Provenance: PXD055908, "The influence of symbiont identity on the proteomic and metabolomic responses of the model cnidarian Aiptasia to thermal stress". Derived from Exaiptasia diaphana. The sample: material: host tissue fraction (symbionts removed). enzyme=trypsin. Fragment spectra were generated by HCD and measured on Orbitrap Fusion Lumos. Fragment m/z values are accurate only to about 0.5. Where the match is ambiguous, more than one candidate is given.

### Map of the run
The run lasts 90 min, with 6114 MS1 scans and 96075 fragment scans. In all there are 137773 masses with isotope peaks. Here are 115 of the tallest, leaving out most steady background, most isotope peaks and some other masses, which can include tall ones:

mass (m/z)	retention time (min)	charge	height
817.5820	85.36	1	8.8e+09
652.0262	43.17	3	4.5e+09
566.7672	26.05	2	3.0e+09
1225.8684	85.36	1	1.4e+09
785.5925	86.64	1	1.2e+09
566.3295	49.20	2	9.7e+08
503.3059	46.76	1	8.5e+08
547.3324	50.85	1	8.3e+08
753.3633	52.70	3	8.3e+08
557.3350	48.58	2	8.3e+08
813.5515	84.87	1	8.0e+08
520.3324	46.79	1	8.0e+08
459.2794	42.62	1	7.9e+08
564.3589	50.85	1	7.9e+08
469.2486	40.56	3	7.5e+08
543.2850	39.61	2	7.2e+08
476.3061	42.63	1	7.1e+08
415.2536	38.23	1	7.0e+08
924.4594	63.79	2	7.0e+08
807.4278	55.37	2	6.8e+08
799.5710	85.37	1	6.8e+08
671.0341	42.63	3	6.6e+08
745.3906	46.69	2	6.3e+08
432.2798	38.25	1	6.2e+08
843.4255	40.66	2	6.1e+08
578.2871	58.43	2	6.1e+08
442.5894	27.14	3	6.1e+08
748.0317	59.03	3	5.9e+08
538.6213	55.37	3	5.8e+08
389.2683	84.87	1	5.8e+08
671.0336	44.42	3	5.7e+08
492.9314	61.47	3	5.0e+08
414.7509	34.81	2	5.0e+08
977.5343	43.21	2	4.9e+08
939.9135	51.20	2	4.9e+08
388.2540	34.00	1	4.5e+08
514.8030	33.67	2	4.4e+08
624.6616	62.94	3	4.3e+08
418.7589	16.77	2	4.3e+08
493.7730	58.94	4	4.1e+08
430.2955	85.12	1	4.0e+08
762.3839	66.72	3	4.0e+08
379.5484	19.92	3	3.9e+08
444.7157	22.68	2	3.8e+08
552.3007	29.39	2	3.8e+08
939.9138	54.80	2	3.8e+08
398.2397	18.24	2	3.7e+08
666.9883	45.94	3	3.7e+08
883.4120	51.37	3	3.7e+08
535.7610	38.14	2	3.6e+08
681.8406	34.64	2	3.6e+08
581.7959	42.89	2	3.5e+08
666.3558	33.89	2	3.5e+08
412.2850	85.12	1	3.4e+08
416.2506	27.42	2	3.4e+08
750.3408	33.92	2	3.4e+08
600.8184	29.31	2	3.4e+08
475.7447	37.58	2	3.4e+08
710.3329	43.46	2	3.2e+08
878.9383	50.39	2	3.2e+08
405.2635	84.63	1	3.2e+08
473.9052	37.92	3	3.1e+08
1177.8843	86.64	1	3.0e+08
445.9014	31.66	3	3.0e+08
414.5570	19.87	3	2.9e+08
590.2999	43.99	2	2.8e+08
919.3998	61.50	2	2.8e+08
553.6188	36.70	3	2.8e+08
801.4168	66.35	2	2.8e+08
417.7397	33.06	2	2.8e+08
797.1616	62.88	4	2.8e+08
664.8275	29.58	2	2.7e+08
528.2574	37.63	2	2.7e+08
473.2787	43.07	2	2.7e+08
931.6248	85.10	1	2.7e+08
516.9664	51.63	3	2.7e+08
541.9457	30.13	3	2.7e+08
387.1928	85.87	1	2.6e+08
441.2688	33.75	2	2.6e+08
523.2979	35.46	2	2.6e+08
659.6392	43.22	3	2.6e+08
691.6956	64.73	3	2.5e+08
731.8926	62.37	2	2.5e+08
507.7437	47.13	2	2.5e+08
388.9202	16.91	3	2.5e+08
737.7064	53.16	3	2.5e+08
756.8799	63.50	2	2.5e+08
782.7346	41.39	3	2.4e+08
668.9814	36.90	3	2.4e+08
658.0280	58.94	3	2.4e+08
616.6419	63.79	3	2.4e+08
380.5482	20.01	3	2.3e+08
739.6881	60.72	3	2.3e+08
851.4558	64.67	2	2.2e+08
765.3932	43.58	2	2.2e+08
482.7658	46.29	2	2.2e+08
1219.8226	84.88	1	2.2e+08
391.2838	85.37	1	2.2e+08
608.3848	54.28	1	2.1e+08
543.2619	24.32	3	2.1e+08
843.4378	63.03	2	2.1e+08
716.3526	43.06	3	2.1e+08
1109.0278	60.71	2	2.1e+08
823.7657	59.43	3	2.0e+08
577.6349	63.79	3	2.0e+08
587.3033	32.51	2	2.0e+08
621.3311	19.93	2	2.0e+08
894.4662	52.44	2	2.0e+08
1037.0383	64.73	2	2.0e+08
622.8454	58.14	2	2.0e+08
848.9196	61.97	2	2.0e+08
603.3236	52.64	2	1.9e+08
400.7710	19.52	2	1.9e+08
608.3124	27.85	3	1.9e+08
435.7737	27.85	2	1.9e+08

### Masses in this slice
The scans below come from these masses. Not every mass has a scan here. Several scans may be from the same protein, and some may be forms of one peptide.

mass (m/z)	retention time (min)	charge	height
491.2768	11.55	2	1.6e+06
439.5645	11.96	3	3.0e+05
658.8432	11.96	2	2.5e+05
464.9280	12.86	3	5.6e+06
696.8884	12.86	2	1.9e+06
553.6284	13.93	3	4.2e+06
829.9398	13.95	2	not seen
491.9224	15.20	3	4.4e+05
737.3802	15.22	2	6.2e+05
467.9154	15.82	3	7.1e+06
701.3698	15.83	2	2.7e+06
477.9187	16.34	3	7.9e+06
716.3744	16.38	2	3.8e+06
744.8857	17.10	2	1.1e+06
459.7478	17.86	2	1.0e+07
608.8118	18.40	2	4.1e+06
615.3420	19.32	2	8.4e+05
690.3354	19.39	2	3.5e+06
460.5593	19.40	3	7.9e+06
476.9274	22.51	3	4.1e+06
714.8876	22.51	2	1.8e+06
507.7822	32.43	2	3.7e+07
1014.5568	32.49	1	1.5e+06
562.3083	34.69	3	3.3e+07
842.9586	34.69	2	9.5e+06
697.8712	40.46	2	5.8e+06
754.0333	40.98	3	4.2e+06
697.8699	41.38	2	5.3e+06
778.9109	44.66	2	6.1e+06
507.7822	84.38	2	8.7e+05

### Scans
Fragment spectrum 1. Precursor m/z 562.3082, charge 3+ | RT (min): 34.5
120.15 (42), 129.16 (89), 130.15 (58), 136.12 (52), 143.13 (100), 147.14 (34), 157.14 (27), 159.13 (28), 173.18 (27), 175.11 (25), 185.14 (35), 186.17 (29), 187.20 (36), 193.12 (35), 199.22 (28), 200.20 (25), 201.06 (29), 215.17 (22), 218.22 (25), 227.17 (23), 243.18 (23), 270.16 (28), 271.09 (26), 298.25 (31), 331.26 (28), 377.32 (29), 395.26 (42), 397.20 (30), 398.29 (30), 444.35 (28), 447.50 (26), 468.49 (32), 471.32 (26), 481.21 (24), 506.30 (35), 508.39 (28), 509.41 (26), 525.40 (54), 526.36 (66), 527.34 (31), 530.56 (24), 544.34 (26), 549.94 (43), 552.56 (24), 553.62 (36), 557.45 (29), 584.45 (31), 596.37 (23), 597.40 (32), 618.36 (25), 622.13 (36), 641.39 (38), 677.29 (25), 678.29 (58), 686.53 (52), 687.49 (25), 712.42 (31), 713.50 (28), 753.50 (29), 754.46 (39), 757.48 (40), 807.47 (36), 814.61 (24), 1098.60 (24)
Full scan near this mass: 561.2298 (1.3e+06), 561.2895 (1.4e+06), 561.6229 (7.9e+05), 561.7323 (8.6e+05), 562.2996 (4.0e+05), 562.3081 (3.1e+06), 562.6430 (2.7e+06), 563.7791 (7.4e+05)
Proposed peptide: KEALEGENQELLLAK, 99%
Protein: Rootletin-like coiled-coil domain-containing protein (A0A913X998)
Peak identities: 147.14 -> y1, 218.22 -> y2, 331.26 -> y3, 444.35 -> y4, 557.45 -> y5, 686.53 -> y6, 814.61 -> y7, 757.48 -> b7, 678.29 -> b12++, 129.16 -> y1-H2O, 687.49 -> y6 isotope

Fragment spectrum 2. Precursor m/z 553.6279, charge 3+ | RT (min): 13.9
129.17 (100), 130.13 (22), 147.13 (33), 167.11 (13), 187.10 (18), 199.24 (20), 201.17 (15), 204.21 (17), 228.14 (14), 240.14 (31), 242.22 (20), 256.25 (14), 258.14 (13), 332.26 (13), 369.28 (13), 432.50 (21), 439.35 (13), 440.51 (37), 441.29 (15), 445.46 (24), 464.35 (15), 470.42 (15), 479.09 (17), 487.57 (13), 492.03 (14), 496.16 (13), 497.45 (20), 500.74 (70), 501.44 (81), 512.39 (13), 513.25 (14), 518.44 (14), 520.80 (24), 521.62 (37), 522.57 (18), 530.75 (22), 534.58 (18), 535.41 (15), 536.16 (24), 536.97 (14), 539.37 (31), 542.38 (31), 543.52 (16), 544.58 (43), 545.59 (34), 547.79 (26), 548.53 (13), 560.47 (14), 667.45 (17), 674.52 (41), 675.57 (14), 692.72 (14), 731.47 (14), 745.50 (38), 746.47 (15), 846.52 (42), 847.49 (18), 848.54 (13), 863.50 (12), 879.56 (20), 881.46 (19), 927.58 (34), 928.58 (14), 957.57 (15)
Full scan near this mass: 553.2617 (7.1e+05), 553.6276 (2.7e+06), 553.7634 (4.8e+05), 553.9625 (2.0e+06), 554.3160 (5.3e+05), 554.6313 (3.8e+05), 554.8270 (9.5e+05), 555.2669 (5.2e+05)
Proposed peptide: EKEAVQQTANDLKGK, 99%
Protein: Rootletin-like coiled-coil domain-containing protein (A0A913X998)
Peak identities: 147.13 -> y1, 204.21 -> y2, 332.26 -> y3, 445.46 -> y4, 560.47 -> y5, 674.52 -> y6, 745.50 -> y7, 846.52 -> y8, 258.14 -> b2, 129.17 -> y1-H2O, 369.28 -> b3-H2O, 539.37 -> b5-H2O, 667.45 -> b6-H2O, 957.57 -> y9-NH3 or a9, 547.79 -> prec-H2O+++, 675.57 -> y6 isotope, 746.47 -> y7 isotope, 847.49 -> y8 isotope

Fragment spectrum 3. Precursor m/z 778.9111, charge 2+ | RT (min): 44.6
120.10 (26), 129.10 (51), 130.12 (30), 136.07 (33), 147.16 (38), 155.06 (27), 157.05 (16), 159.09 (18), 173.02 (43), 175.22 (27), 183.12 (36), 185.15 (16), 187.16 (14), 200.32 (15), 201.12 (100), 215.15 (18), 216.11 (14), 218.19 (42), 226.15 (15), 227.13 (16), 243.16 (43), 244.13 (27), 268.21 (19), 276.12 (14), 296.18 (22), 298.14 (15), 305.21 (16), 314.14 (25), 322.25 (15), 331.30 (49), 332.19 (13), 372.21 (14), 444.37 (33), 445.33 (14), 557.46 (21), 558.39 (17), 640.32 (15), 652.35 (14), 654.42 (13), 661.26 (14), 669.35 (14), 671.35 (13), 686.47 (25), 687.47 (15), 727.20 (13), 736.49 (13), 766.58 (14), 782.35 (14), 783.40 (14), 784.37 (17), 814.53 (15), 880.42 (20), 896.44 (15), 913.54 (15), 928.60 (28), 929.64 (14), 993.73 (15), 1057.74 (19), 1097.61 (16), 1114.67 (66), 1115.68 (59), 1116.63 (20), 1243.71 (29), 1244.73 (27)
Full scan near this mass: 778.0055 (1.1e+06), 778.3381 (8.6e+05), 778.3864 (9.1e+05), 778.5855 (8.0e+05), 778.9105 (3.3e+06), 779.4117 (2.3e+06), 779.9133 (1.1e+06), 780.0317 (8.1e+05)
Compared with scan 1, this peptide measures about 128.10 Da lighter. Recurring here: scan 1's y1, y2, y3, y4, y5, y6 and y7.
Proposed peptide: EALEGENQELLLAK, 99%
Protein: Rootletin-like coiled-coil domain-containing protein (A0A913X998)
Peak identities: 147.16 -> y1, 218.19 -> y2, 331.30 -> y3, 444.37 -> y4, 557.46 -> y5, 686.47 -> y6, 814.53 -> y7, 928.60 -> y8, 1057.74 -> y9, 1114.67 -> y10, 1243.71 -> y11, 201.12 -> b2, 314.14 -> b3, 129.10 -> y1-H2O, 1097.61 -> y10-NH3, 183.12 -> b2-H2O, 296.18 -> b3-H2O, 173.02 -> a2, 929.64 -> y8 isotope, 1244.73 -> y11 isotope

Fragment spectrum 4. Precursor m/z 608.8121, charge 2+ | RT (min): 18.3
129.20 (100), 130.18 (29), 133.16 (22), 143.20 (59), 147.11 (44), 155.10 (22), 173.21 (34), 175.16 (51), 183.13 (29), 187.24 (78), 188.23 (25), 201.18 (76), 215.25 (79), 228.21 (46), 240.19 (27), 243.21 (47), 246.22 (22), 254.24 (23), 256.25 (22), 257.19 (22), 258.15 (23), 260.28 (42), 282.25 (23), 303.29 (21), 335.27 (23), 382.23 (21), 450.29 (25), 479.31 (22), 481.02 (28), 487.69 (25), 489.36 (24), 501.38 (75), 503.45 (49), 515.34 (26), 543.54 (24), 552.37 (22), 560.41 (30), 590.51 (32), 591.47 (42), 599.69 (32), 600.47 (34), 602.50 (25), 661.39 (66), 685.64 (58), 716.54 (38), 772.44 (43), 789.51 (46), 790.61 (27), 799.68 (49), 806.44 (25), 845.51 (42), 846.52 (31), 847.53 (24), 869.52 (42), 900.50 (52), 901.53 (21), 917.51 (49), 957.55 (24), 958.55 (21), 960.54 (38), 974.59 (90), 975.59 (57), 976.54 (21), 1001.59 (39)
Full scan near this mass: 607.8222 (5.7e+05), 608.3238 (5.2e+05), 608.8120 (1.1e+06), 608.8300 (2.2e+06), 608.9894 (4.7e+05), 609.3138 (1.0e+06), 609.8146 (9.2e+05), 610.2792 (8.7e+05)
Proposed peptide: EAVQQTANDLK, 99%
Protein: Rootletin-like coiled-coil domain-containing protein (A0A913X998)
Peak identities: 147.11 -> y1, 260.28 -> y2, 489.36 -> y4, 560.41 -> y5, 661.39 -> y6, 789.51 -> y7, 917.51 -> y8, 201.18 -> b2, 957.55 -> b9, 129.20 -> y1-H2O, 183.13 -> b2-H2O, 282.25 -> b3-H2O, 173.21 -> a2, 599.69 -> prec-H2O++, 790.61 -> y7 isotope

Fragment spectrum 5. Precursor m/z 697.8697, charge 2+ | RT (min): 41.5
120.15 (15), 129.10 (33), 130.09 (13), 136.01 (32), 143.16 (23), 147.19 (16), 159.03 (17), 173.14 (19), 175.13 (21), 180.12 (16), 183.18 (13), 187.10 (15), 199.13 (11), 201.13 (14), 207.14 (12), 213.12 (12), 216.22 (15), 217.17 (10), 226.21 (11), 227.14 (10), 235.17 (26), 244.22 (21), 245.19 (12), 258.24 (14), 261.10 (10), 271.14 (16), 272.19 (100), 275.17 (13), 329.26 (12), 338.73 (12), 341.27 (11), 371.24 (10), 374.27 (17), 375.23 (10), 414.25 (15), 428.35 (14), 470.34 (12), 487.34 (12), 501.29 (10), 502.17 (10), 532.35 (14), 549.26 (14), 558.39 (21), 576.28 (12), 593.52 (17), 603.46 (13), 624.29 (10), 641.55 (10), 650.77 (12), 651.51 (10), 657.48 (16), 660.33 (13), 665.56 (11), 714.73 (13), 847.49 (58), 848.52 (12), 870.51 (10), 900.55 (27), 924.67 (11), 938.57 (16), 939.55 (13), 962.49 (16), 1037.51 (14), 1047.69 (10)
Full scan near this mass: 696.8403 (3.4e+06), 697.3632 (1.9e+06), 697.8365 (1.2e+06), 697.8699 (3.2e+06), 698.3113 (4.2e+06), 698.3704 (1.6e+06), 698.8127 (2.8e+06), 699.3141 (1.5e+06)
Proposed peptide: YALM[+15.9949]NEVAIVQK, 99%
Protein: Rootletin-like coiled-coil domain-containing protein (A0A913X998)
Peak identities: 147.19 -> y1, 275.17 -> y2, 374.27 -> y3, 487.34 -> y4, 558.39 -> y5, 657.48 -> y6, 329.26 -> y6++, 900.55 -> y8, 1047.69 -> y9, 235.17 -> b2, 129.10 -> y1-H2O, 470.34 -> y4-NH3, 207.14 -> a2

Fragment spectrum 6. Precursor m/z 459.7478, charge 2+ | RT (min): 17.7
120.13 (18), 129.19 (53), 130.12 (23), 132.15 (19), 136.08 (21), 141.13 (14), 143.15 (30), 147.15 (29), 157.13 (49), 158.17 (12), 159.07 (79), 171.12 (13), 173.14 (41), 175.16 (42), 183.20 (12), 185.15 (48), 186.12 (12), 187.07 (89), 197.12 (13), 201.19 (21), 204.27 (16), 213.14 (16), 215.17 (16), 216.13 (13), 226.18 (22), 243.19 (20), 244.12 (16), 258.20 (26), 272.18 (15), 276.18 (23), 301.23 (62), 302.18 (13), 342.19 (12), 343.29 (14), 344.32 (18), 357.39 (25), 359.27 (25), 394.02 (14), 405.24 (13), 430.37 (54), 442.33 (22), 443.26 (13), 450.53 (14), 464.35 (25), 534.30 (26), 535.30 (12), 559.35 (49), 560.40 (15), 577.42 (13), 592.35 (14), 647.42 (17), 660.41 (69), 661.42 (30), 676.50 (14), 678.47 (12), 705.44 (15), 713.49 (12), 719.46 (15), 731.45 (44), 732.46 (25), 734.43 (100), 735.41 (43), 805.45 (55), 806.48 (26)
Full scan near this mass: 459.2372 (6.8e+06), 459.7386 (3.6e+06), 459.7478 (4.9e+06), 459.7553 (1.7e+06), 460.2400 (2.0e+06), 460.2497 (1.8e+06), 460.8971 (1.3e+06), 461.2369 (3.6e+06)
Proposed peptide: IASLEETR, 98%
Protein: Rootletin-like coiled-coil domain-containing protein (A0A913X998)
Peak identities: 175.16 -> y1, 276.18 -> y2, 405.24 -> y3, 534.30 -> y4, 647.42 -> y5, 734.43 -> y6, 805.45 -> y7, 185.15 -> b2, 272.18 -> b3, 258.20 -> y2-H2O, 157.13 -> a2, 535.30 -> y4 isotope, 735.41 -> y6 isotope, 806.48 -> y7 isotope

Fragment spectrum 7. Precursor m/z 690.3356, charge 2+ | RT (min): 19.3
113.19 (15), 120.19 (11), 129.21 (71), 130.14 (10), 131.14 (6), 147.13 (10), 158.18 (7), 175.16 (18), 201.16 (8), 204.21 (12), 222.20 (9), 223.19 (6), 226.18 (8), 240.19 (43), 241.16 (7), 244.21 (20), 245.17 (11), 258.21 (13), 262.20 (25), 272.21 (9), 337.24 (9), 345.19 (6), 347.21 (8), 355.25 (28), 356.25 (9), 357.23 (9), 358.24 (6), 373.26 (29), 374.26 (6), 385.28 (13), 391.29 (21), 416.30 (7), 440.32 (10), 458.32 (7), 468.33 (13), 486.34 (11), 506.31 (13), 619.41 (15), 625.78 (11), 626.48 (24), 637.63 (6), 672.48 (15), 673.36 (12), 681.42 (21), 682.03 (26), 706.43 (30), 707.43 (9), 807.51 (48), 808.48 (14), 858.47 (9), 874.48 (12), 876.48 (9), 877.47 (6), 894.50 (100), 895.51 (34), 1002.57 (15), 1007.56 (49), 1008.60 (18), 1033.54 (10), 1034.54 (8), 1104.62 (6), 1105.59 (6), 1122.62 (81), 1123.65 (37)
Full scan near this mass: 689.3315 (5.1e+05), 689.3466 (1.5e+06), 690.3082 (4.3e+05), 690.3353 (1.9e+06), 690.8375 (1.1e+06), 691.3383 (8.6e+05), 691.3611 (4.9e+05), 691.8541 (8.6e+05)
Proposed peptide: EKDLSTSLDESR, 99%
Protein: Rootletin-like coiled-coil domain-containing protein (A0A913X998)
Peak identities: 175.16 -> y1, 262.20 -> y2, 391.29 -> y3, 506.31 -> y4, 619.41 -> y5, 706.43 -> y6, 807.51 -> y7, 894.50 -> y8, 1007.56 -> y9, 1122.62 -> y10, 258.21 -> b2, 373.26 -> b3, 486.34 -> b4, 874.48 -> b8, 158.18 -> y1-NH3, 244.21 -> y2-H2O, 876.48 -> y8-H2O, 1104.62 -> y10-H2O, 240.19 -> b2-H2O, 355.25 -> b3-H2O, 468.33 -> b4-H2O, 345.19 -> a3, 458.32 -> a4, 681.42 -> prec-H2O++, 707.43 -> y6 isotope, 808.48 -> y7 isotope, 895.51 -> y8 isotope, 1008.60 -> y9 isotope, 1123.65 -> y10 isotope

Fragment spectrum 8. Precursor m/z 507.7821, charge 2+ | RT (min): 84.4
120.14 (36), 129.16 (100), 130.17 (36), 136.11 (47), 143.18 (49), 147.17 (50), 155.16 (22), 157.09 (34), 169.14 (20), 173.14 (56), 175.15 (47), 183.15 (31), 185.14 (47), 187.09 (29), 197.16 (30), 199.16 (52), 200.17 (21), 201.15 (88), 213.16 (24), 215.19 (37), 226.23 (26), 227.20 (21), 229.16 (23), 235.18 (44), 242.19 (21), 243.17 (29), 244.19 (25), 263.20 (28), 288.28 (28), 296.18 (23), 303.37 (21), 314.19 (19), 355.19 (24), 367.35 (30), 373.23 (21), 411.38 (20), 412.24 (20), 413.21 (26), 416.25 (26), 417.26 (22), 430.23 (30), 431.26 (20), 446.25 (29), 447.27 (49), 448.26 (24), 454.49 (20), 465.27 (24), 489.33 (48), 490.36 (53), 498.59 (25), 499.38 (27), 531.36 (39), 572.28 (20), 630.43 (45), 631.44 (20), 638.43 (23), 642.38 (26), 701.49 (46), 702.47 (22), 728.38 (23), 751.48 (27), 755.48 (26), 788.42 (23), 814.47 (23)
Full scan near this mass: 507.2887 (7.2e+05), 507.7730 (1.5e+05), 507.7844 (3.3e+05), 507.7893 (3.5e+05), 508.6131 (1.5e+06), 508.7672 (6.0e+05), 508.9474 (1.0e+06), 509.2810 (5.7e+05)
Proposed peptide: EALAVDLQR, 99%
Protein: Rootletin-like coiled-coil domain-containing protein (A0A913X998)
Peak identities: 175.15 -> y1, 303.37 -> y2, 416.25 -> y3, 531.36 -> y4, 630.43 -> y5, 701.49 -> y6, 814.47 -> y7, 201.15 -> b2, 314.19 -> b3, 157.09 -> y1-H2O, 183.15 -> b2-H2O, 296.18 -> b3-H2O, 173.14 -> a2, 631.44 -> y5 isotope, 702.47 -> y6 isotope

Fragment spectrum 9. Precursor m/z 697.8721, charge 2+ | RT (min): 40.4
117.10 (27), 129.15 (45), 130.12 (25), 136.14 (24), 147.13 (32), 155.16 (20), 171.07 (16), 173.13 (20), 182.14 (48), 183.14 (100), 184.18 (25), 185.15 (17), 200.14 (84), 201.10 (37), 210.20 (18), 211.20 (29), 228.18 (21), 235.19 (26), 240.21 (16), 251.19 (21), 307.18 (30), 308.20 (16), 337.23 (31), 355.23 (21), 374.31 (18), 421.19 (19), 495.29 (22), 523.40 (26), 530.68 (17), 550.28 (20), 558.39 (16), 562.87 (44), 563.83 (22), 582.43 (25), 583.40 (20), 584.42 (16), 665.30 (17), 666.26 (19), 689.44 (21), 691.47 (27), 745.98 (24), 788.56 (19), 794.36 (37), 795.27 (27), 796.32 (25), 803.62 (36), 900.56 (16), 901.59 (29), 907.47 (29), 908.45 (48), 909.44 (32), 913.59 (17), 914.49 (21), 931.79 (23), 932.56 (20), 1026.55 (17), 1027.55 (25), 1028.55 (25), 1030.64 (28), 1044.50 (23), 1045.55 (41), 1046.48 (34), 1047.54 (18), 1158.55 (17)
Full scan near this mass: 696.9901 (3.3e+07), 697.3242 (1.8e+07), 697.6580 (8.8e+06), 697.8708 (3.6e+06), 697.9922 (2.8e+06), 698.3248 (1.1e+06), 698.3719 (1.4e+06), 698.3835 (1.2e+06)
Same precursor as scan 5. Recurring here: that scan's b2, y1, y3, y5 and y8.
Proposed peptide: YALM[+15.9949]NEVAIVQK, 90%
Protein: Rootletin-like coiled-coil domain-containing protein (A0A913X998)
Peak identities: 147.13 -> y1, 374.31 -> y3, 558.39 -> y5, 900.56 -> y8, 235.19 -> b2, 495.29 -> b4, 908.45 -> b8, 129.15 -> y1-H2O, 1030.64 -> y9-NH3, 909.44 -> b8 isotope

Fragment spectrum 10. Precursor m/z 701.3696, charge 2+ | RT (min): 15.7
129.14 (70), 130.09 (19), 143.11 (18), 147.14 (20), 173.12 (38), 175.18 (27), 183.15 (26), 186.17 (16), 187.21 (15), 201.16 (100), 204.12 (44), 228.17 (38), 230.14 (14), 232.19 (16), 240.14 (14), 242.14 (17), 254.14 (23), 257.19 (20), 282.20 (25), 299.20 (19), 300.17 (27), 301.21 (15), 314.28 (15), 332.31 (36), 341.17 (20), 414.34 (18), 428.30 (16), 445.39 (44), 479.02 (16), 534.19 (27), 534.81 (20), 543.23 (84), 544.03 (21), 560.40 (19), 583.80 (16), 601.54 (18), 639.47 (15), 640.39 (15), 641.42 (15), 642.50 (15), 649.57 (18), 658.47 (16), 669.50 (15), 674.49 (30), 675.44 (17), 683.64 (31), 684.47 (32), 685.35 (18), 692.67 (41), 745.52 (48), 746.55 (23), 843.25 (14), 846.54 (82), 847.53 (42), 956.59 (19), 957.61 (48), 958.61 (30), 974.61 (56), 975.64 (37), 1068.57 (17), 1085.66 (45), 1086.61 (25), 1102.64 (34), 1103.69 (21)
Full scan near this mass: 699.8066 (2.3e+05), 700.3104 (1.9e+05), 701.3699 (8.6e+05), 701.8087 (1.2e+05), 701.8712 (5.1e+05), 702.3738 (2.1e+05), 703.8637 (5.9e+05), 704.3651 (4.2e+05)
Against scan 4, the neutral mass is about 185.12 Da heavier. The peaks in common include scan 4's b2 and y1. Moved by the same mass: that scan's y2 to 445.39 (y4 here), y4 to 674.49 (y6 here), y5 to 745.52 (y7 here), y6 to 846.54 (y8 here), y7 to 974.61 (y9 here).
Proposed peptide: EAVQQTANDLKGK, 99%
Protein: Rootletin-like coiled-coil domain-containing protein (A0A913X998)
Peak identities: 147.14 -> y1, 204.12 -> y2, 332.31 -> y3, 445.39 -> y4, 560.40 -> y5, 674.49 -> y6, 745.52 -> y7, 846.54 -> y8, 974.61 -> y9, 1102.64 -> y10, 601.54 -> y11++, 201.16 -> b2, 300.17 -> b3, 428.30 -> b4, 129.14 -> y1-H2O, 186.17 -> y2-H2O, 314.28 -> y3-H2O, 956.59 -> y9-H2O, 183.15 -> b2-H2O, 282.20 -> b3-H2O, 639.47 -> b6-H2O, 173.12 -> a2, 957.61 -> b9 or y9-NH3, 692.67 -> prec-H2O++, 675.44 -> y6 isotope, 746.55 -> y7 isotope, 847.53 -> y8 isotope, 975.64 -> y9 isotope, 1103.69 -> y10 isotope

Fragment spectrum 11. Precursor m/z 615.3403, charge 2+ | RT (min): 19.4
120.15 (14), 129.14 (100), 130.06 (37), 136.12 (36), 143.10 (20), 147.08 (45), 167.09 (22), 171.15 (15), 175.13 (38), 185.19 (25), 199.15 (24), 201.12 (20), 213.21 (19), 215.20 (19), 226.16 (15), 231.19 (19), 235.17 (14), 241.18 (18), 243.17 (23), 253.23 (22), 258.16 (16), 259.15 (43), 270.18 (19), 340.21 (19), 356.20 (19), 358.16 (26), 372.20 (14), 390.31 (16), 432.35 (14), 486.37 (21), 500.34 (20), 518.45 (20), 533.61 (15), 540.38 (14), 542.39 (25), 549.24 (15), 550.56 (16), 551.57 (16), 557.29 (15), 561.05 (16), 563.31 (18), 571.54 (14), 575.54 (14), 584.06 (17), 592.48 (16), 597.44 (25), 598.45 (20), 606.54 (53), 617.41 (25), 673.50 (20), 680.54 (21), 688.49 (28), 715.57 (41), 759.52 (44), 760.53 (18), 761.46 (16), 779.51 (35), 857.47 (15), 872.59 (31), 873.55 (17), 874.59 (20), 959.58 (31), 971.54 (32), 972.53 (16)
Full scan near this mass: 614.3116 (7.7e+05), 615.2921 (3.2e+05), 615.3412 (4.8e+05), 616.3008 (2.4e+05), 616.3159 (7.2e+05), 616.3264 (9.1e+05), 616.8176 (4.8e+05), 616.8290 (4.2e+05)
Proposed peptide: EEVLAAVKNEK, 99%
Protein: Rootletin-like coiled-coil domain-containing protein (A0A913X998)
Peak identities: 147.08 -> y1, 390.31 -> y3, 518.45 -> y4, 617.41 -> y5, 688.49 -> y6, 759.52 -> y7, 872.59 -> y8, 971.54 -> y9, 486.37 -> y9++, 259.15 -> b2, 358.16 -> b3, 129.14 -> y1-H2O, 258.16 -> y2-H2O, 372.20 -> y3-H2O, 500.34 -> y4-H2O, 241.18 -> b2-H2O, 340.21 -> b3-H2O, 231.19 -> a2, 606.54 -> prec-H2O++, 760.53 -> y7 isotope, 873.55 -> y8 isotope, 972.53 -> y9 isotope

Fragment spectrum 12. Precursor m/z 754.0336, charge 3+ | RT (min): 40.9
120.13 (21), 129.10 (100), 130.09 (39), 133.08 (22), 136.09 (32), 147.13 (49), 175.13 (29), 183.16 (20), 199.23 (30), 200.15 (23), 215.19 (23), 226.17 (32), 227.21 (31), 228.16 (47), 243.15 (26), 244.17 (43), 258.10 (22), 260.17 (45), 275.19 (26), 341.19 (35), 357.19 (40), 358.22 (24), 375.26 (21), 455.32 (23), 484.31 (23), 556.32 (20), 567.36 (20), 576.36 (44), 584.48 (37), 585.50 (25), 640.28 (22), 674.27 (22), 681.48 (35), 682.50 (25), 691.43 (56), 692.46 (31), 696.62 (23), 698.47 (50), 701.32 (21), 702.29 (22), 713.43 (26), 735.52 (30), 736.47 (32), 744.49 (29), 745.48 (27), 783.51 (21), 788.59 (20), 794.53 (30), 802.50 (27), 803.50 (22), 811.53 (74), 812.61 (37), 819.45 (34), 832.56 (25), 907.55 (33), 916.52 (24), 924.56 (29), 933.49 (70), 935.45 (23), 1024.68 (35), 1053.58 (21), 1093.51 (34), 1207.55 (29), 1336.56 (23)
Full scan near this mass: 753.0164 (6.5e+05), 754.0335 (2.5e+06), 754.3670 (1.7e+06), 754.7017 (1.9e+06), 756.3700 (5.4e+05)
Proposed peptide: VKNLENIIENC[+57.0215]NQDNSDLK, 99%
Protein: Rootletin-like coiled-coil domain-containing protein (A0A913X998)
Peak identities: 147.13 -> y1, 260.17 -> y2, 375.26 -> y3, 576.36 -> y5, 691.43 -> y6, 819.45 -> y7, 933.49 -> y8, 1093.51 -> y9, 1207.55 -> y10, 1336.56 -> y11, 455.32 -> b4, 698.47 -> b6, 811.53 -> b7, 924.56 -> b8, 1053.58 -> b9, 129.10 -> y1-H2O, 243.15 -> y2-NH3, 674.27 -> y6-NH3, 802.50 -> y7-NH3, 916.52 -> y8-NH3, 567.36 -> b5-NH3, 794.53 -> b7-NH3, 907.55 -> b8-NH3, 783.51 -> a7, 228.16 -> b2 or b4++, 584.48 -> b10++ or b5, 692.46 -> y6 isotope, 812.61 -> b7 isotope

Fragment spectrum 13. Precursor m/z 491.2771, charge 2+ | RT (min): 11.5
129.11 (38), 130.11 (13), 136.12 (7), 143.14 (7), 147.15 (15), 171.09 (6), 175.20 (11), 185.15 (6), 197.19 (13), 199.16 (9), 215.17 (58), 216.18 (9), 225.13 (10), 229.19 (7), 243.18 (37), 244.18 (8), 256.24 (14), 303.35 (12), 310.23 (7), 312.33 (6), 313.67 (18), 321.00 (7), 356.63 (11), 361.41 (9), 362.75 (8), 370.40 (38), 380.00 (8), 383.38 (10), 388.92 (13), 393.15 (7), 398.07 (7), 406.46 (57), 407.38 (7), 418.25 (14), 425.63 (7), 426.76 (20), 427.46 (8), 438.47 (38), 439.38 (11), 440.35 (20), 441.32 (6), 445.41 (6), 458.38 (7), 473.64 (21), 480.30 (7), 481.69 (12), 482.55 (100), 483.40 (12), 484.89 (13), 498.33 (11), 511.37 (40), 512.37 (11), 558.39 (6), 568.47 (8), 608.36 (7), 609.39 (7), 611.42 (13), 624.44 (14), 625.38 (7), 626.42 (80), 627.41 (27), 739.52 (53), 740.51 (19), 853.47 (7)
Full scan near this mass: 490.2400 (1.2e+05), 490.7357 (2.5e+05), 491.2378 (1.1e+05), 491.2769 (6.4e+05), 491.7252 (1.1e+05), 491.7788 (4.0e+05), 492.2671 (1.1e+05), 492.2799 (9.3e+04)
Proposed peptide: ELIDAHRK, 99%
Protein: Rootletin-like coiled-coil domain-containing protein (A0A913X998)
Peak identities: 147.15 -> y1, 303.35 -> y2, 440.35 -> y3, 511.37 -> y4, 256.24 -> y4++, 626.42 -> y5, 313.67 -> y5++, 739.52 -> y6, 370.40 -> y6++, 426.76 -> y7++, 243.18 -> b2, 129.11 -> y1-H2O, 608.36 -> y5-H2O, 225.13 -> b2-H2O, 215.17 -> a2, 482.55 -> prec-H2O++, 441.32 -> y3 isotope, 512.37 -> y4 isotope, 627.41 -> y5 isotope, 740.51 -> y6 isotope

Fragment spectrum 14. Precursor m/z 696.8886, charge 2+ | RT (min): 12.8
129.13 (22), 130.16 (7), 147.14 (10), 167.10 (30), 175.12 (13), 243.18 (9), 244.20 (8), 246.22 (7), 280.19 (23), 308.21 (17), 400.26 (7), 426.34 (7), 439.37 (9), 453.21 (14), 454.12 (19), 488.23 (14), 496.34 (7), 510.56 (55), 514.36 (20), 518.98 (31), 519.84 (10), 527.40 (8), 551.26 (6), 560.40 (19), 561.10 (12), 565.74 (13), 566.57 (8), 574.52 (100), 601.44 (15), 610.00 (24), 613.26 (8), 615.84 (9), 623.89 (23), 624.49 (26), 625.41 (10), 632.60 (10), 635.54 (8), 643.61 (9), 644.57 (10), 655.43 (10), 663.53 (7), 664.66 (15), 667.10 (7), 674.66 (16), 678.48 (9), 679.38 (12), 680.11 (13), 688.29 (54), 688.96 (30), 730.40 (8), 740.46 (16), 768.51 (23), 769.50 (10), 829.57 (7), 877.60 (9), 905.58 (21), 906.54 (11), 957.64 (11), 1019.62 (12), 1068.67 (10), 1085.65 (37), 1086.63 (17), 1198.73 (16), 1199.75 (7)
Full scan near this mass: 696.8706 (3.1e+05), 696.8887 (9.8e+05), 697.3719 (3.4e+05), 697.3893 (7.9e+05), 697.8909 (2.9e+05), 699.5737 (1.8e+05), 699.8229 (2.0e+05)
Proposed peptide: RELQQLHNQVK, 99%
Protein: Rootletin-like coiled-coil domain-containing protein (A0A913X998)
Peak identities: 147.14 -> y1, 246.22 -> y2, 488.23 -> y4, 527.40 -> b4, 655.43 -> b5, 768.51 -> b6, 905.58 -> b7, 1019.62 -> b8, 510.56 -> b8++, 574.52 -> b9++, 129.13 -> a1 or y1-H2O, 688.29 -> prec-H2O++, 769.50 -> b6 isotope, 906.54 -> b7 isotope

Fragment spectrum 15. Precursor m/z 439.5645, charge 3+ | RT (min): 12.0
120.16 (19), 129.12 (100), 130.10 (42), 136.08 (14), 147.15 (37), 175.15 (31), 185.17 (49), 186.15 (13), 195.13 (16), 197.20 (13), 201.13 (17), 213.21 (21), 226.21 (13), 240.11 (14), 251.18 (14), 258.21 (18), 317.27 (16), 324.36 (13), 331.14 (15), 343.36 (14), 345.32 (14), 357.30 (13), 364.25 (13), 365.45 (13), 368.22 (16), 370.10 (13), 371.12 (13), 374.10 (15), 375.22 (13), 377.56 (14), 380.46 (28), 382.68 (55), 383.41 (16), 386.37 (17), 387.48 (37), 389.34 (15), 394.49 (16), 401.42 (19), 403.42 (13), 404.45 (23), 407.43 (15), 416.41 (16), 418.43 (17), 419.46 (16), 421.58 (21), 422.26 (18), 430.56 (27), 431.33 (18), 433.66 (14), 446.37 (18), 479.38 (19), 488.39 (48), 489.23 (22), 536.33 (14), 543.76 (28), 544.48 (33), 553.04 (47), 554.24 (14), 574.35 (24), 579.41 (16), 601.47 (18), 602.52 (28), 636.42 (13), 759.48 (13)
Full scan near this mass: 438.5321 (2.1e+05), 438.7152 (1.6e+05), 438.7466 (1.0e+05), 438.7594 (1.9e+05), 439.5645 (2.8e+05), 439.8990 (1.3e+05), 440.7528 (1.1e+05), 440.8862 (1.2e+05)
Proposed peptide: LVETDGQKEAAR, 99%
Protein: Rootletin-like coiled-coil domain-containing protein (A0A913X998)
Peak identities: 175.15 -> y1, 317.27 -> y3, 446.37 -> y4, 574.35 -> y5, 759.48 -> y7, 380.46 -> y7++, 488.39 -> y9++, 553.04 -> y10++, 602.52 -> y11++, 213.21 -> b2, 536.33 -> b10++, 185.17 -> a2

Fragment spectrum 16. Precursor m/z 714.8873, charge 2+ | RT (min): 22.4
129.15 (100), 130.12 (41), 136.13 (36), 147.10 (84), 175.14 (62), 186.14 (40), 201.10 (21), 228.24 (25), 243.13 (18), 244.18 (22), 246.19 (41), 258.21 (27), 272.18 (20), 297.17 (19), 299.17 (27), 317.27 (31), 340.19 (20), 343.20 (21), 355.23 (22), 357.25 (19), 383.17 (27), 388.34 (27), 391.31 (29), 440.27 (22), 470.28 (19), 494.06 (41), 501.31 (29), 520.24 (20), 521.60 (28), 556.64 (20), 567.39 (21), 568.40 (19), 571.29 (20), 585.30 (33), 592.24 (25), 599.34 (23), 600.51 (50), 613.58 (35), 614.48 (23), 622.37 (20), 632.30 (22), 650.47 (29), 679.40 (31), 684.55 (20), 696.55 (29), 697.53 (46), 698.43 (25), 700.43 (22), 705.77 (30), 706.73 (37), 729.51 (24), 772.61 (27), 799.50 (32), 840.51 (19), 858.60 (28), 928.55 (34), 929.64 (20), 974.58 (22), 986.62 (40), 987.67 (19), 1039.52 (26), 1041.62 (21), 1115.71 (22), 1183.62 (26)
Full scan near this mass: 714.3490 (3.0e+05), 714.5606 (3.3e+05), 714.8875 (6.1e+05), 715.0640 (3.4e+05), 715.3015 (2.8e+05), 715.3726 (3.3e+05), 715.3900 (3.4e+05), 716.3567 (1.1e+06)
Proposed peptide: ANQEKEEVLAAVK, 99%
Protein: Rootletin-like coiled-coil domain-containing protein (A0A913X998)
Peak identities: 147.10 -> y1, 246.19 -> y2, 317.27 -> y3, 388.34 -> y4, 501.31 -> y5, 600.51 -> y6, 729.51 -> y7, 858.60 -> y8, 986.62 -> y9, 494.06 -> y9++, 1115.71 -> y10, 622.37 -> y11++, 679.40 -> y12++, 186.14 -> b2, 571.29 -> b5, 700.43 -> b6, 928.55 -> b8, 1041.62 -> b9, 1183.62 -> b11, 129.15 -> y1-H2O, 228.24 -> y2-H2O, 299.17 -> y3-H2O, 840.51 -> y8-H2O, 297.17 -> b3-NH3, 705.77 -> prec-H2O++, 706.73 -> prec-NH3++, 929.64 -> b8 isotope, 987.67 -> y9 isotope

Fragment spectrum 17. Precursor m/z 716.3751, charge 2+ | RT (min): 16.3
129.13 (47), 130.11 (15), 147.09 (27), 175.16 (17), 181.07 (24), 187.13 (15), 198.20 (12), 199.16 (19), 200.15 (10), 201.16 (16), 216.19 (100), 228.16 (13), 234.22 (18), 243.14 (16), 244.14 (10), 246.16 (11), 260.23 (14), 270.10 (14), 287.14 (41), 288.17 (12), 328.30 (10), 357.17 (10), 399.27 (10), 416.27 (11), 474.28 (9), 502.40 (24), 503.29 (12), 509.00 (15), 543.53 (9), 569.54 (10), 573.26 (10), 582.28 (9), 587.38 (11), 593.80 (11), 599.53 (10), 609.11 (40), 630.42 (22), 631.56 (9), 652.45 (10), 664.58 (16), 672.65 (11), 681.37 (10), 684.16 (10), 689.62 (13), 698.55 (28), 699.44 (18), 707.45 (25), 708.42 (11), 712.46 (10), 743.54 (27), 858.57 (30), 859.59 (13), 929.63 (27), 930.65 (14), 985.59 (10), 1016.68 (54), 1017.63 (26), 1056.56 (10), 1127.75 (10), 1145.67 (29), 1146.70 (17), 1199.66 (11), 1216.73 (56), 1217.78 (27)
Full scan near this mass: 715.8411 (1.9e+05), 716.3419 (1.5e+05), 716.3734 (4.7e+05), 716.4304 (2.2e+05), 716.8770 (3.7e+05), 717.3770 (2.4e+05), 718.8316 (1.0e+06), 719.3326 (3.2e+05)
Proposed peptide: SQAESADLKNQIK, 99%
Protein: Rootletin-like coiled-coil domain-containing protein (A0A913X998)
Peak identities: 147.09 -> y1, 260.23 -> y2, 502.40 -> y4, 630.42 -> y5, 743.54 -> y6, 858.57 -> y7, 929.63 -> y8, 1016.68 -> y9, 509.00 -> y9++, 1145.67 -> y10, 1216.73 -> y11, 609.11 -> y11++, 216.19 -> b2, 287.14 -> b3, 416.27 -> b4, 503.29 -> b5, 129.13 -> y1-H2O, 1199.66 -> y11-NH3, 198.20 -> b2-H2O, 199.16 -> b2-NH3, 270.10 -> b3-NH3, 399.27 -> b4-NH3, 707.45 -> prec-H2O++, 631.56 -> y5 isotope, 859.59 -> y7 isotope, 930.65 -> y8 isotope, 1017.63 -> y9 isotope, 1146.70 -> y10 isotope, 1217.78 -> y11 isotope

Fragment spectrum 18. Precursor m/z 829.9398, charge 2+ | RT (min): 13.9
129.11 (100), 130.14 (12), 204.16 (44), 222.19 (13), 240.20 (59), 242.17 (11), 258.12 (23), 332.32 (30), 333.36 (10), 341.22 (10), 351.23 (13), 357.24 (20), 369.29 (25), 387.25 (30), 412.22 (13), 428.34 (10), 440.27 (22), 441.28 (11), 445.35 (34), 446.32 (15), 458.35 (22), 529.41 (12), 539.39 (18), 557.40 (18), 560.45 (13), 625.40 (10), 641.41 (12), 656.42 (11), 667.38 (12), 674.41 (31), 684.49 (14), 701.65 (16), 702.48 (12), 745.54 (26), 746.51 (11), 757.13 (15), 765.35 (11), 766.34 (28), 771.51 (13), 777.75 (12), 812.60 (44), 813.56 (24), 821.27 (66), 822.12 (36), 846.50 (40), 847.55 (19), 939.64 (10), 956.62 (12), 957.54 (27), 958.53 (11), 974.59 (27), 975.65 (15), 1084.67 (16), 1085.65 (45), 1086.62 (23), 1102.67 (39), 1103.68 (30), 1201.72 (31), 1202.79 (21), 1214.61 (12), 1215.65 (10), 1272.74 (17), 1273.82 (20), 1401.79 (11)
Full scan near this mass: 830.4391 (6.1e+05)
Same neutral mass as scan 2, at another charge and at about the same time. Recurring here: that scan's b2, y2, y3, y4, y5, y6, y7 and y8.
Proposed peptide: EKEAVQQTANDLKGK, 99%
Protein: Rootletin-like coiled-coil domain-containing protein (A0A913X998)
Peak identities: 204.16 -> y2, 332.32 -> y3, 445.35 -> y4, 560.45 -> y5, 674.41 -> y6, 745.54 -> y7, 846.50 -> y8, 974.59 -> y9, 1102.67 -> y10, 1201.72 -> y11, 1272.74 -> y12, 1401.79 -> y13, 701.65 -> y13++, 258.12 -> b2, 387.25 -> b3, 458.35 -> b4, 557.40 -> b5, 1214.61 -> b11, 129.11 -> y1-H2O, 428.34 -> y4-NH3, 656.42 -> y6-H2O, 956.62 -> y9-H2O, 1084.67 -> y10-H2O, 1085.65 -> y10-NH3, 240.20 -> b2-H2O, 369.29 -> b3-H2O, 440.27 -> b4-H2O, 539.39 -> b5-H2O, 667.38 -> b6-H2O, 529.41 -> a5, 957.54 -> y9-NH3 or a9, 821.27 -> prec-H2O++, 746.51 -> y7 isotope, 847.55 -> y8 isotope, 975.65 -> y9 isotope, 1086.62 -> y10-NH3 isotope, 1103.68 -> y10 isotope, 1202.79 -> y11 isotope, 1215.65 -> b11 isotope

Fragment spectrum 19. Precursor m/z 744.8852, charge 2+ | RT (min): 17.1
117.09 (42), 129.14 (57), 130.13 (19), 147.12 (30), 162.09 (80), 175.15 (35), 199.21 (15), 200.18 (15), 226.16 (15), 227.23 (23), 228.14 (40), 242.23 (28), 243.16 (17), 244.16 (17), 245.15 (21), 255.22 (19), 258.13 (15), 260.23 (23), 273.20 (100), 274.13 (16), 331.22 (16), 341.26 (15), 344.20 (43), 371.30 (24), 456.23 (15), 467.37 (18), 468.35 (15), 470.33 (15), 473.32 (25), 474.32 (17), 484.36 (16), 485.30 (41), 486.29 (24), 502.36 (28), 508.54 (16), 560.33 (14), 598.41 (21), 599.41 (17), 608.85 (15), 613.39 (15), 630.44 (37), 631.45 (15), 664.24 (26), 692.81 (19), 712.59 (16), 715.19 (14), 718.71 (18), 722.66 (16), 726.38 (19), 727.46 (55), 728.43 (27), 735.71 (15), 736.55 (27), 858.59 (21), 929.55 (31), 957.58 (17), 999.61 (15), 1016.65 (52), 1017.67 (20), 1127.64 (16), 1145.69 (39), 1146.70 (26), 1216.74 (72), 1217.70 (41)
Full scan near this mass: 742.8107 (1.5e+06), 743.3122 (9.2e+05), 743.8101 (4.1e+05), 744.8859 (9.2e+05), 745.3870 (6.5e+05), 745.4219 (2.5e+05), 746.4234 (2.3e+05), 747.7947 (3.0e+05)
Against scan 17, the neutral mass is about 57.02 Da heavier. The peaks in common include that scan's y4, y5, y7, y8, y9, y10, y11 and y11++. Shifted by that mass: that scan's b2 to 273.20, b3 to 344.20, b4 to 473.32, b5 to 560.33.
Proposed peptide: [+57.0215]-SQAESADLKNQIK, 75%
Protein: Rootletin-like coiled-coil domain-containing protein (A0A913X998), if the peptide is right
Peak identities: 147.12 -> y1, 260.23 -> y2, 502.36 -> y4, 630.44 -> y5, 858.59 -> y7, 929.55 -> y8, 1016.65 -> y9, 1145.69 -> y10, 1216.74 -> y11, 608.85 -> y11++, 273.20 -> b2, 344.20 -> b3, 473.32 -> b4, 560.33 -> b5, 129.14 -> y1-H2O, 242.23 -> y2-H2O, 371.30 -> y3-NH3, 484.36 -> y4-H2O, 999.61 -> y9-NH3, 1127.64 -> y10-H2O, 255.22 -> b2-H2O, 456.23 -> b4-NH3, 117.09 -> a1, 245.15 -> a2, 485.30 -> y4-NH3 or b9-H2O++, 613.39 -> y5-NH3 or b6-H2O, 631.45 -> y5 isotope, 1017.67 -> y9 isotope, 1146.70 -> y10 isotope, 1217.70 -> y11 isotope

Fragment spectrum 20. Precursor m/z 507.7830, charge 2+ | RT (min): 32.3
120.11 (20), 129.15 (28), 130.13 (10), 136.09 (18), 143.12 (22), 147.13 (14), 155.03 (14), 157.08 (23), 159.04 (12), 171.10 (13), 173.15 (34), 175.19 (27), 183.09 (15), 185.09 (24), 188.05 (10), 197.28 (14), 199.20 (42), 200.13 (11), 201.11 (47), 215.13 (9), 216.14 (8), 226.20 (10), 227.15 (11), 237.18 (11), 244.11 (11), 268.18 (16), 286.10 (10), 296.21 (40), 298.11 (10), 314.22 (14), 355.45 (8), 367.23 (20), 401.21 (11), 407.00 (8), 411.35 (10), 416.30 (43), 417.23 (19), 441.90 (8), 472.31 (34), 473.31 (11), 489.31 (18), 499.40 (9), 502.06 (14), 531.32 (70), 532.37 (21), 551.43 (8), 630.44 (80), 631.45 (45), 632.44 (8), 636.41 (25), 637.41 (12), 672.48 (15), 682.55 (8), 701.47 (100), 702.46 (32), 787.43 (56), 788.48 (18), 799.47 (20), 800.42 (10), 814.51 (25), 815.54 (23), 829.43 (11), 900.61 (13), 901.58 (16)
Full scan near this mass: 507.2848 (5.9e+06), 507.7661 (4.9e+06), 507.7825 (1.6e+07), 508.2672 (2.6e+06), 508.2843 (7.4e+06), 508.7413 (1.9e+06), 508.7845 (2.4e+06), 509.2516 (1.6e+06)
The same precursor as scan 8, but 52 min earlier. Recurring here: scan 8's b2, b3, y1, y3, y4, y5, y6 and y7.
Proposed peptide: EALAVDLQR, 99%
Protein: Rootletin-like coiled-coil domain-containing protein (A0A913X998)
Peak identities: 175.19 -> y1, 416.30 -> y3, 531.32 -> y4, 630.44 -> y5, 701.47 -> y6, 814.51 -> y7, 201.11 -> b2, 314.22 -> b3, 183.09 -> b2-H2O, 296.21 -> b3-H2O, 367.23 -> b4-H2O, 173.15 -> a2, 532.37 -> y4 isotope, 702.46 -> y6 isotope

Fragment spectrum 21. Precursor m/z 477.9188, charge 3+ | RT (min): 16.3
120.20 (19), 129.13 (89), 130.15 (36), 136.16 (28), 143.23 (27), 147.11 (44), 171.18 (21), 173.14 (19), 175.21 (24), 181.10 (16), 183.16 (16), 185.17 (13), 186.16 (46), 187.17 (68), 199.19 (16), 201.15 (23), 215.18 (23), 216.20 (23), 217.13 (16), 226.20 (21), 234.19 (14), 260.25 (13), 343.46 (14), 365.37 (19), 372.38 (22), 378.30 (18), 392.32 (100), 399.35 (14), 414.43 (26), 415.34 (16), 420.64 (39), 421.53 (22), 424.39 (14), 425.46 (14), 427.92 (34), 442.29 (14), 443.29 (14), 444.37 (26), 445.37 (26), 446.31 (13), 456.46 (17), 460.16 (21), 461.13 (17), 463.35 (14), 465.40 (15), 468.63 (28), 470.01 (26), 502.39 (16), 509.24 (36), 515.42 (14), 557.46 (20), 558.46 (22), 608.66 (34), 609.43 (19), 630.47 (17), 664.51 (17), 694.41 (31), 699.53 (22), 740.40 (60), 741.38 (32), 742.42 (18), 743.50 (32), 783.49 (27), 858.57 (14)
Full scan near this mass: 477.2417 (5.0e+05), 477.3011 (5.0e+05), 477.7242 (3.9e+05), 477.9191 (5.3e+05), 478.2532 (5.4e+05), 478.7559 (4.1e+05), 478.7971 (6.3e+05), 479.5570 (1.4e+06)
Same neutral mass as scan 17, at another charge and at about the same time. The peaks in common include that scan's y1, y2, y4, y5, y6, y7, y9++ and y11++.
Proposed peptide: SQAESADLKNQIK, 99%
Protein: Rootletin-like coiled-coil domain-containing protein (A0A913X998)
Peak identities: 147.11 -> y1, 260.25 -> y2, 502.39 -> y4, 630.47 -> y5, 743.50 -> y6, 372.38 -> y6++, 858.57 -> y7, 465.40 -> y8++, 509.24 -> y9++, 608.66 -> y11++, 216.20 -> b2, 129.13 -> y1-H2O

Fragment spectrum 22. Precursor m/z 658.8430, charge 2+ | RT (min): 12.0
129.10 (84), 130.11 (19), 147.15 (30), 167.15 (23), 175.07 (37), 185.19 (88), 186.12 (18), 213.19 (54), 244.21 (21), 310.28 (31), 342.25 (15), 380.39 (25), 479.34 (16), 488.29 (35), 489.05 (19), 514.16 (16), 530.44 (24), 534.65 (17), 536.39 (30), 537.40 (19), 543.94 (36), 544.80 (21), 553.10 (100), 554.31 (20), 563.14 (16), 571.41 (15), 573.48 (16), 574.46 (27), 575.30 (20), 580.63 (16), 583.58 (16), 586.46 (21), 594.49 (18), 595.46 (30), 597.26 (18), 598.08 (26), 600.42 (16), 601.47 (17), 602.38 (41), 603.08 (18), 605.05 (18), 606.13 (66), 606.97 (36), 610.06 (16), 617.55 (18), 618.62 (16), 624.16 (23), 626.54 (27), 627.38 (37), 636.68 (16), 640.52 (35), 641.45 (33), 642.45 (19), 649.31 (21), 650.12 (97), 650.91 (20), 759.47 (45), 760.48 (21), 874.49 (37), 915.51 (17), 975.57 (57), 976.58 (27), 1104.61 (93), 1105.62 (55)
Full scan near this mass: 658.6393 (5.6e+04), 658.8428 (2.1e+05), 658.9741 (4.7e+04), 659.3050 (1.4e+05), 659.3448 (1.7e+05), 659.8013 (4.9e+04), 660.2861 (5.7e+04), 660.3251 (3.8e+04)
The same neutral mass as scan 15, in a different charge state and at about the same time. Shared peaks include that scan's b10++, y1, y5, y7, y7++, y9++, y10++ and y11++.
Proposed peptide: LVETDGQKEAAR, 99%
Protein: Rootletin-like coiled-coil domain-containing protein (A0A913X998)
Peak identities: 175.07 -> y1, 574.46 -> y5, 759.47 -> y7, 380.39 -> y7++, 874.49 -> y8, 975.57 -> y9, 488.29 -> y9++, 1104.61 -> y10, 553.10 -> y10++, 602.38 -> y11++, 213.19 -> b2, 342.25 -> b3, 536.39 -> b10++, 597.26 -> b6-H2O, 185.19 -> a2, 650.12 -> prec-H2O++, 760.48 -> y7 isotope, 976.58 -> y9 isotope, 1105.62 -> y10 isotope

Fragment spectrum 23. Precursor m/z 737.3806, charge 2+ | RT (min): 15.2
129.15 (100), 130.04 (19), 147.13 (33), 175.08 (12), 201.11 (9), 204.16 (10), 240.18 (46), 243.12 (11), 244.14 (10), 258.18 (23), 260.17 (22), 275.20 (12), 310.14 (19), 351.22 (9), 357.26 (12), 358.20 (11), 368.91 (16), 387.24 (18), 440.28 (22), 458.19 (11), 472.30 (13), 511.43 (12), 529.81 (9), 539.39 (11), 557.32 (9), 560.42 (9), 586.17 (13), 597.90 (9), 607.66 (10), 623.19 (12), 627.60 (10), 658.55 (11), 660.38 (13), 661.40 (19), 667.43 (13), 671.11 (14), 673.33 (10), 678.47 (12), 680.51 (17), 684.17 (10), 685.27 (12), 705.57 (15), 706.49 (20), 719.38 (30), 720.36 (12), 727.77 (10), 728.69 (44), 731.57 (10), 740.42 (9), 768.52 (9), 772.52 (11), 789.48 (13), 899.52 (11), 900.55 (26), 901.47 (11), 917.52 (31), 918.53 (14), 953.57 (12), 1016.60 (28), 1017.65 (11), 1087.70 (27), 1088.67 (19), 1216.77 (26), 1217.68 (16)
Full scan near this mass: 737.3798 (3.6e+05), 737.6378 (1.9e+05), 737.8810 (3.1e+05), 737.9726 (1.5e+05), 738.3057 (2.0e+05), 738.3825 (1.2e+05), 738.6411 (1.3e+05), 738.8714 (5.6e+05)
Relative to scan 2, this peptide measures about 185.12 Da lighter. Recurring here: that scan's b2 and y1. Shifted by that mass: that scan's y4 to 260.17 (y2 here), y7 to 560.42 (y5 here), y8 to 661.40 (y6 here).
Proposed peptide: EKEAVQQTANDLK, 99%
Protein: Rootletin-like coiled-coil domain-containing protein (A0A913X998)
Peak identities: 147.13 -> y1, 260.17 -> y2, 560.42 -> y5, 661.40 -> y6, 789.48 -> y7, 917.52 -> y8, 1016.60 -> y9, 1087.70 -> y10, 1216.77 -> y11, 258.18 -> b2, 387.24 -> b3, 458.19 -> b4, 557.32 -> b5, 685.27 -> b6, 129.15 -> y1-H2O, 357.26 -> y3-H2O, 472.30 -> y4-NH3, 899.52 -> y8-H2O, 240.18 -> b2-H2O, 440.28 -> b4-H2O, 539.39 -> b5-H2O, 667.43 -> b6-H2O, 728.69 -> prec-H2O++, 918.53 -> y8 isotope, 1017.65 -> y9 isotope, 1088.67 -> y10 isotope, 1217.68 -> y11 isotope

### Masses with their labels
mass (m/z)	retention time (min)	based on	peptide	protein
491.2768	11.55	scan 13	ELIDAHRK	Rootletin-like coiled-coil domain-containing protein (A0A913X998)
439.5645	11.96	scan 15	LVETDGQKEAAR	Rootletin-like coiled-coil domain-containing protein (A0A913X998)
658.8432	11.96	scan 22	LVETDGQKEAAR	Rootletin-like coiled-coil domain-containing protein (A0A913X998)
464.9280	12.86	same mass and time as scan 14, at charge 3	RELQQLHNQVK	Rootletin-like coiled-coil domain-containing protein (A0A913X998)
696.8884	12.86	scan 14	RELQQLHNQVK	Rootletin-like coiled-coil domain-containing protein (A0A913X998)
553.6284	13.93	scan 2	EKEAVQQTANDLKGK	Rootletin-like coiled-coil domain-containing protein (A0A913X998)
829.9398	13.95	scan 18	EKEAVQQTANDLKGK	Rootletin-like coiled-coil domain-containing protein (A0A913X998)
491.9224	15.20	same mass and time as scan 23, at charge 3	EKEAVQQTANDLK	Rootletin-like coiled-coil domain-containing protein (A0A913X998)
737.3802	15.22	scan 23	EKEAVQQTANDLK	Rootletin-like coiled-coil domain-containing protein (A0A913X998)
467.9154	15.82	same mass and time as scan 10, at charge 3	EAVQQTANDLKGK	Rootletin-like coiled-coil domain-containing protein (A0A913X998)
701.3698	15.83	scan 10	EAVQQTANDLKGK	Rootletin-like coiled-coil domain-containing protein (A0A913X998)
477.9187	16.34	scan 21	SQAESADLKNQIK	Rootletin-like coiled-coil domain-containing protein (A0A913X998)
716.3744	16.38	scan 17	SQAESADLKNQIK	Rootletin-like coiled-coil domain-containing protein (A0A913X998)
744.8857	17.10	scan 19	[+57.0215]-SQAESADLKNQIK (uncertain)	Rootletin-like coiled-coil domain-containing protein (A0A913X998), if the peptide is right
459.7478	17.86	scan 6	IASLEETR	Rootletin-like coiled-coil domain-containing protein (A0A913X998)
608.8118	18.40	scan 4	EAVQQTANDLK	Rootletin-like coiled-coil domain-containing protein (A0A913X998)
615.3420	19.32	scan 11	EEVLAAVKNEK	Rootletin-like coiled-coil domain-containing protein (A0A913X998)
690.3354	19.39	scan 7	EKDLSTSLDESR	Rootletin-like coiled-coil domain-containing protein (A0A913X998)
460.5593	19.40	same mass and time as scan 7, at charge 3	EKDLSTSLDESR	Rootletin-like coiled-coil domain-containing protein (A0A913X998)
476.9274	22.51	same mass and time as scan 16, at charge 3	ANQEKEEVLAAVK	Rootletin-like coiled-coil domain-containing protein (A0A913X998)
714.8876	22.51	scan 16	ANQEKEEVLAAVK	Rootletin-like coiled-coil domain-containing protein (A0A913X998)
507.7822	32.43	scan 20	EALAVDLQR	Rootletin-like coiled-coil domain-containing protein (A0A913X998)
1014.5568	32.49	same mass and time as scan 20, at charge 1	EALAVDLQR	Rootletin-like coiled-coil domain-containing protein (A0A913X998)
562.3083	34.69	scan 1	KEALEGENQELLLAK	Rootletin-like coiled-coil domain-containing protein (A0A913X998)
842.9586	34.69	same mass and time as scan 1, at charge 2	KEALEGENQELLLAK	Rootletin-like coiled-coil domain-containing protein (A0A913X998)
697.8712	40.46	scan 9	YALM[+15.9949]NEVAIVQK	Rootletin-like coiled-coil domain-containing protein (A0A913X998)
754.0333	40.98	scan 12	VKNLENIIENC[+57.0215]NQDNSDLK	Rootletin-like coiled-coil domain-containing protein (A0A913X998)
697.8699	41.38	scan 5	YALM[+15.9949]NEVAIVQK	Rootletin-like coiled-coil domain-containing protein (A0A913X998)
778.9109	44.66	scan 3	EALEGENQELLLAK	Rootletin-like coiled-coil domain-containing protein (A0A913X998)
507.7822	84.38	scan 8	EALAVDLQR	Rootletin-like coiled-coil domain-containing protein (A0A913X998)

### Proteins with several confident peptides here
- Scans 1, 2, 3, 4, 5, 6, 7, 8, 9, 10, 11, 12, 13, 14, 15, 16, 17, 18, 20, 21, 22 and 23: 17 peptides of Rootletin-like coiled-coil domain-containing protein (A0A913X998). These scans cover residues 968-991, 1050-1065, 1077-1088, 1172-1184, 1217-1224, 1252-1266, 1288-1295, 1321-1331, 1372-1383, 1404-1415 and 1425-1443 of its 2159 residues. Scan 19 may belong here too.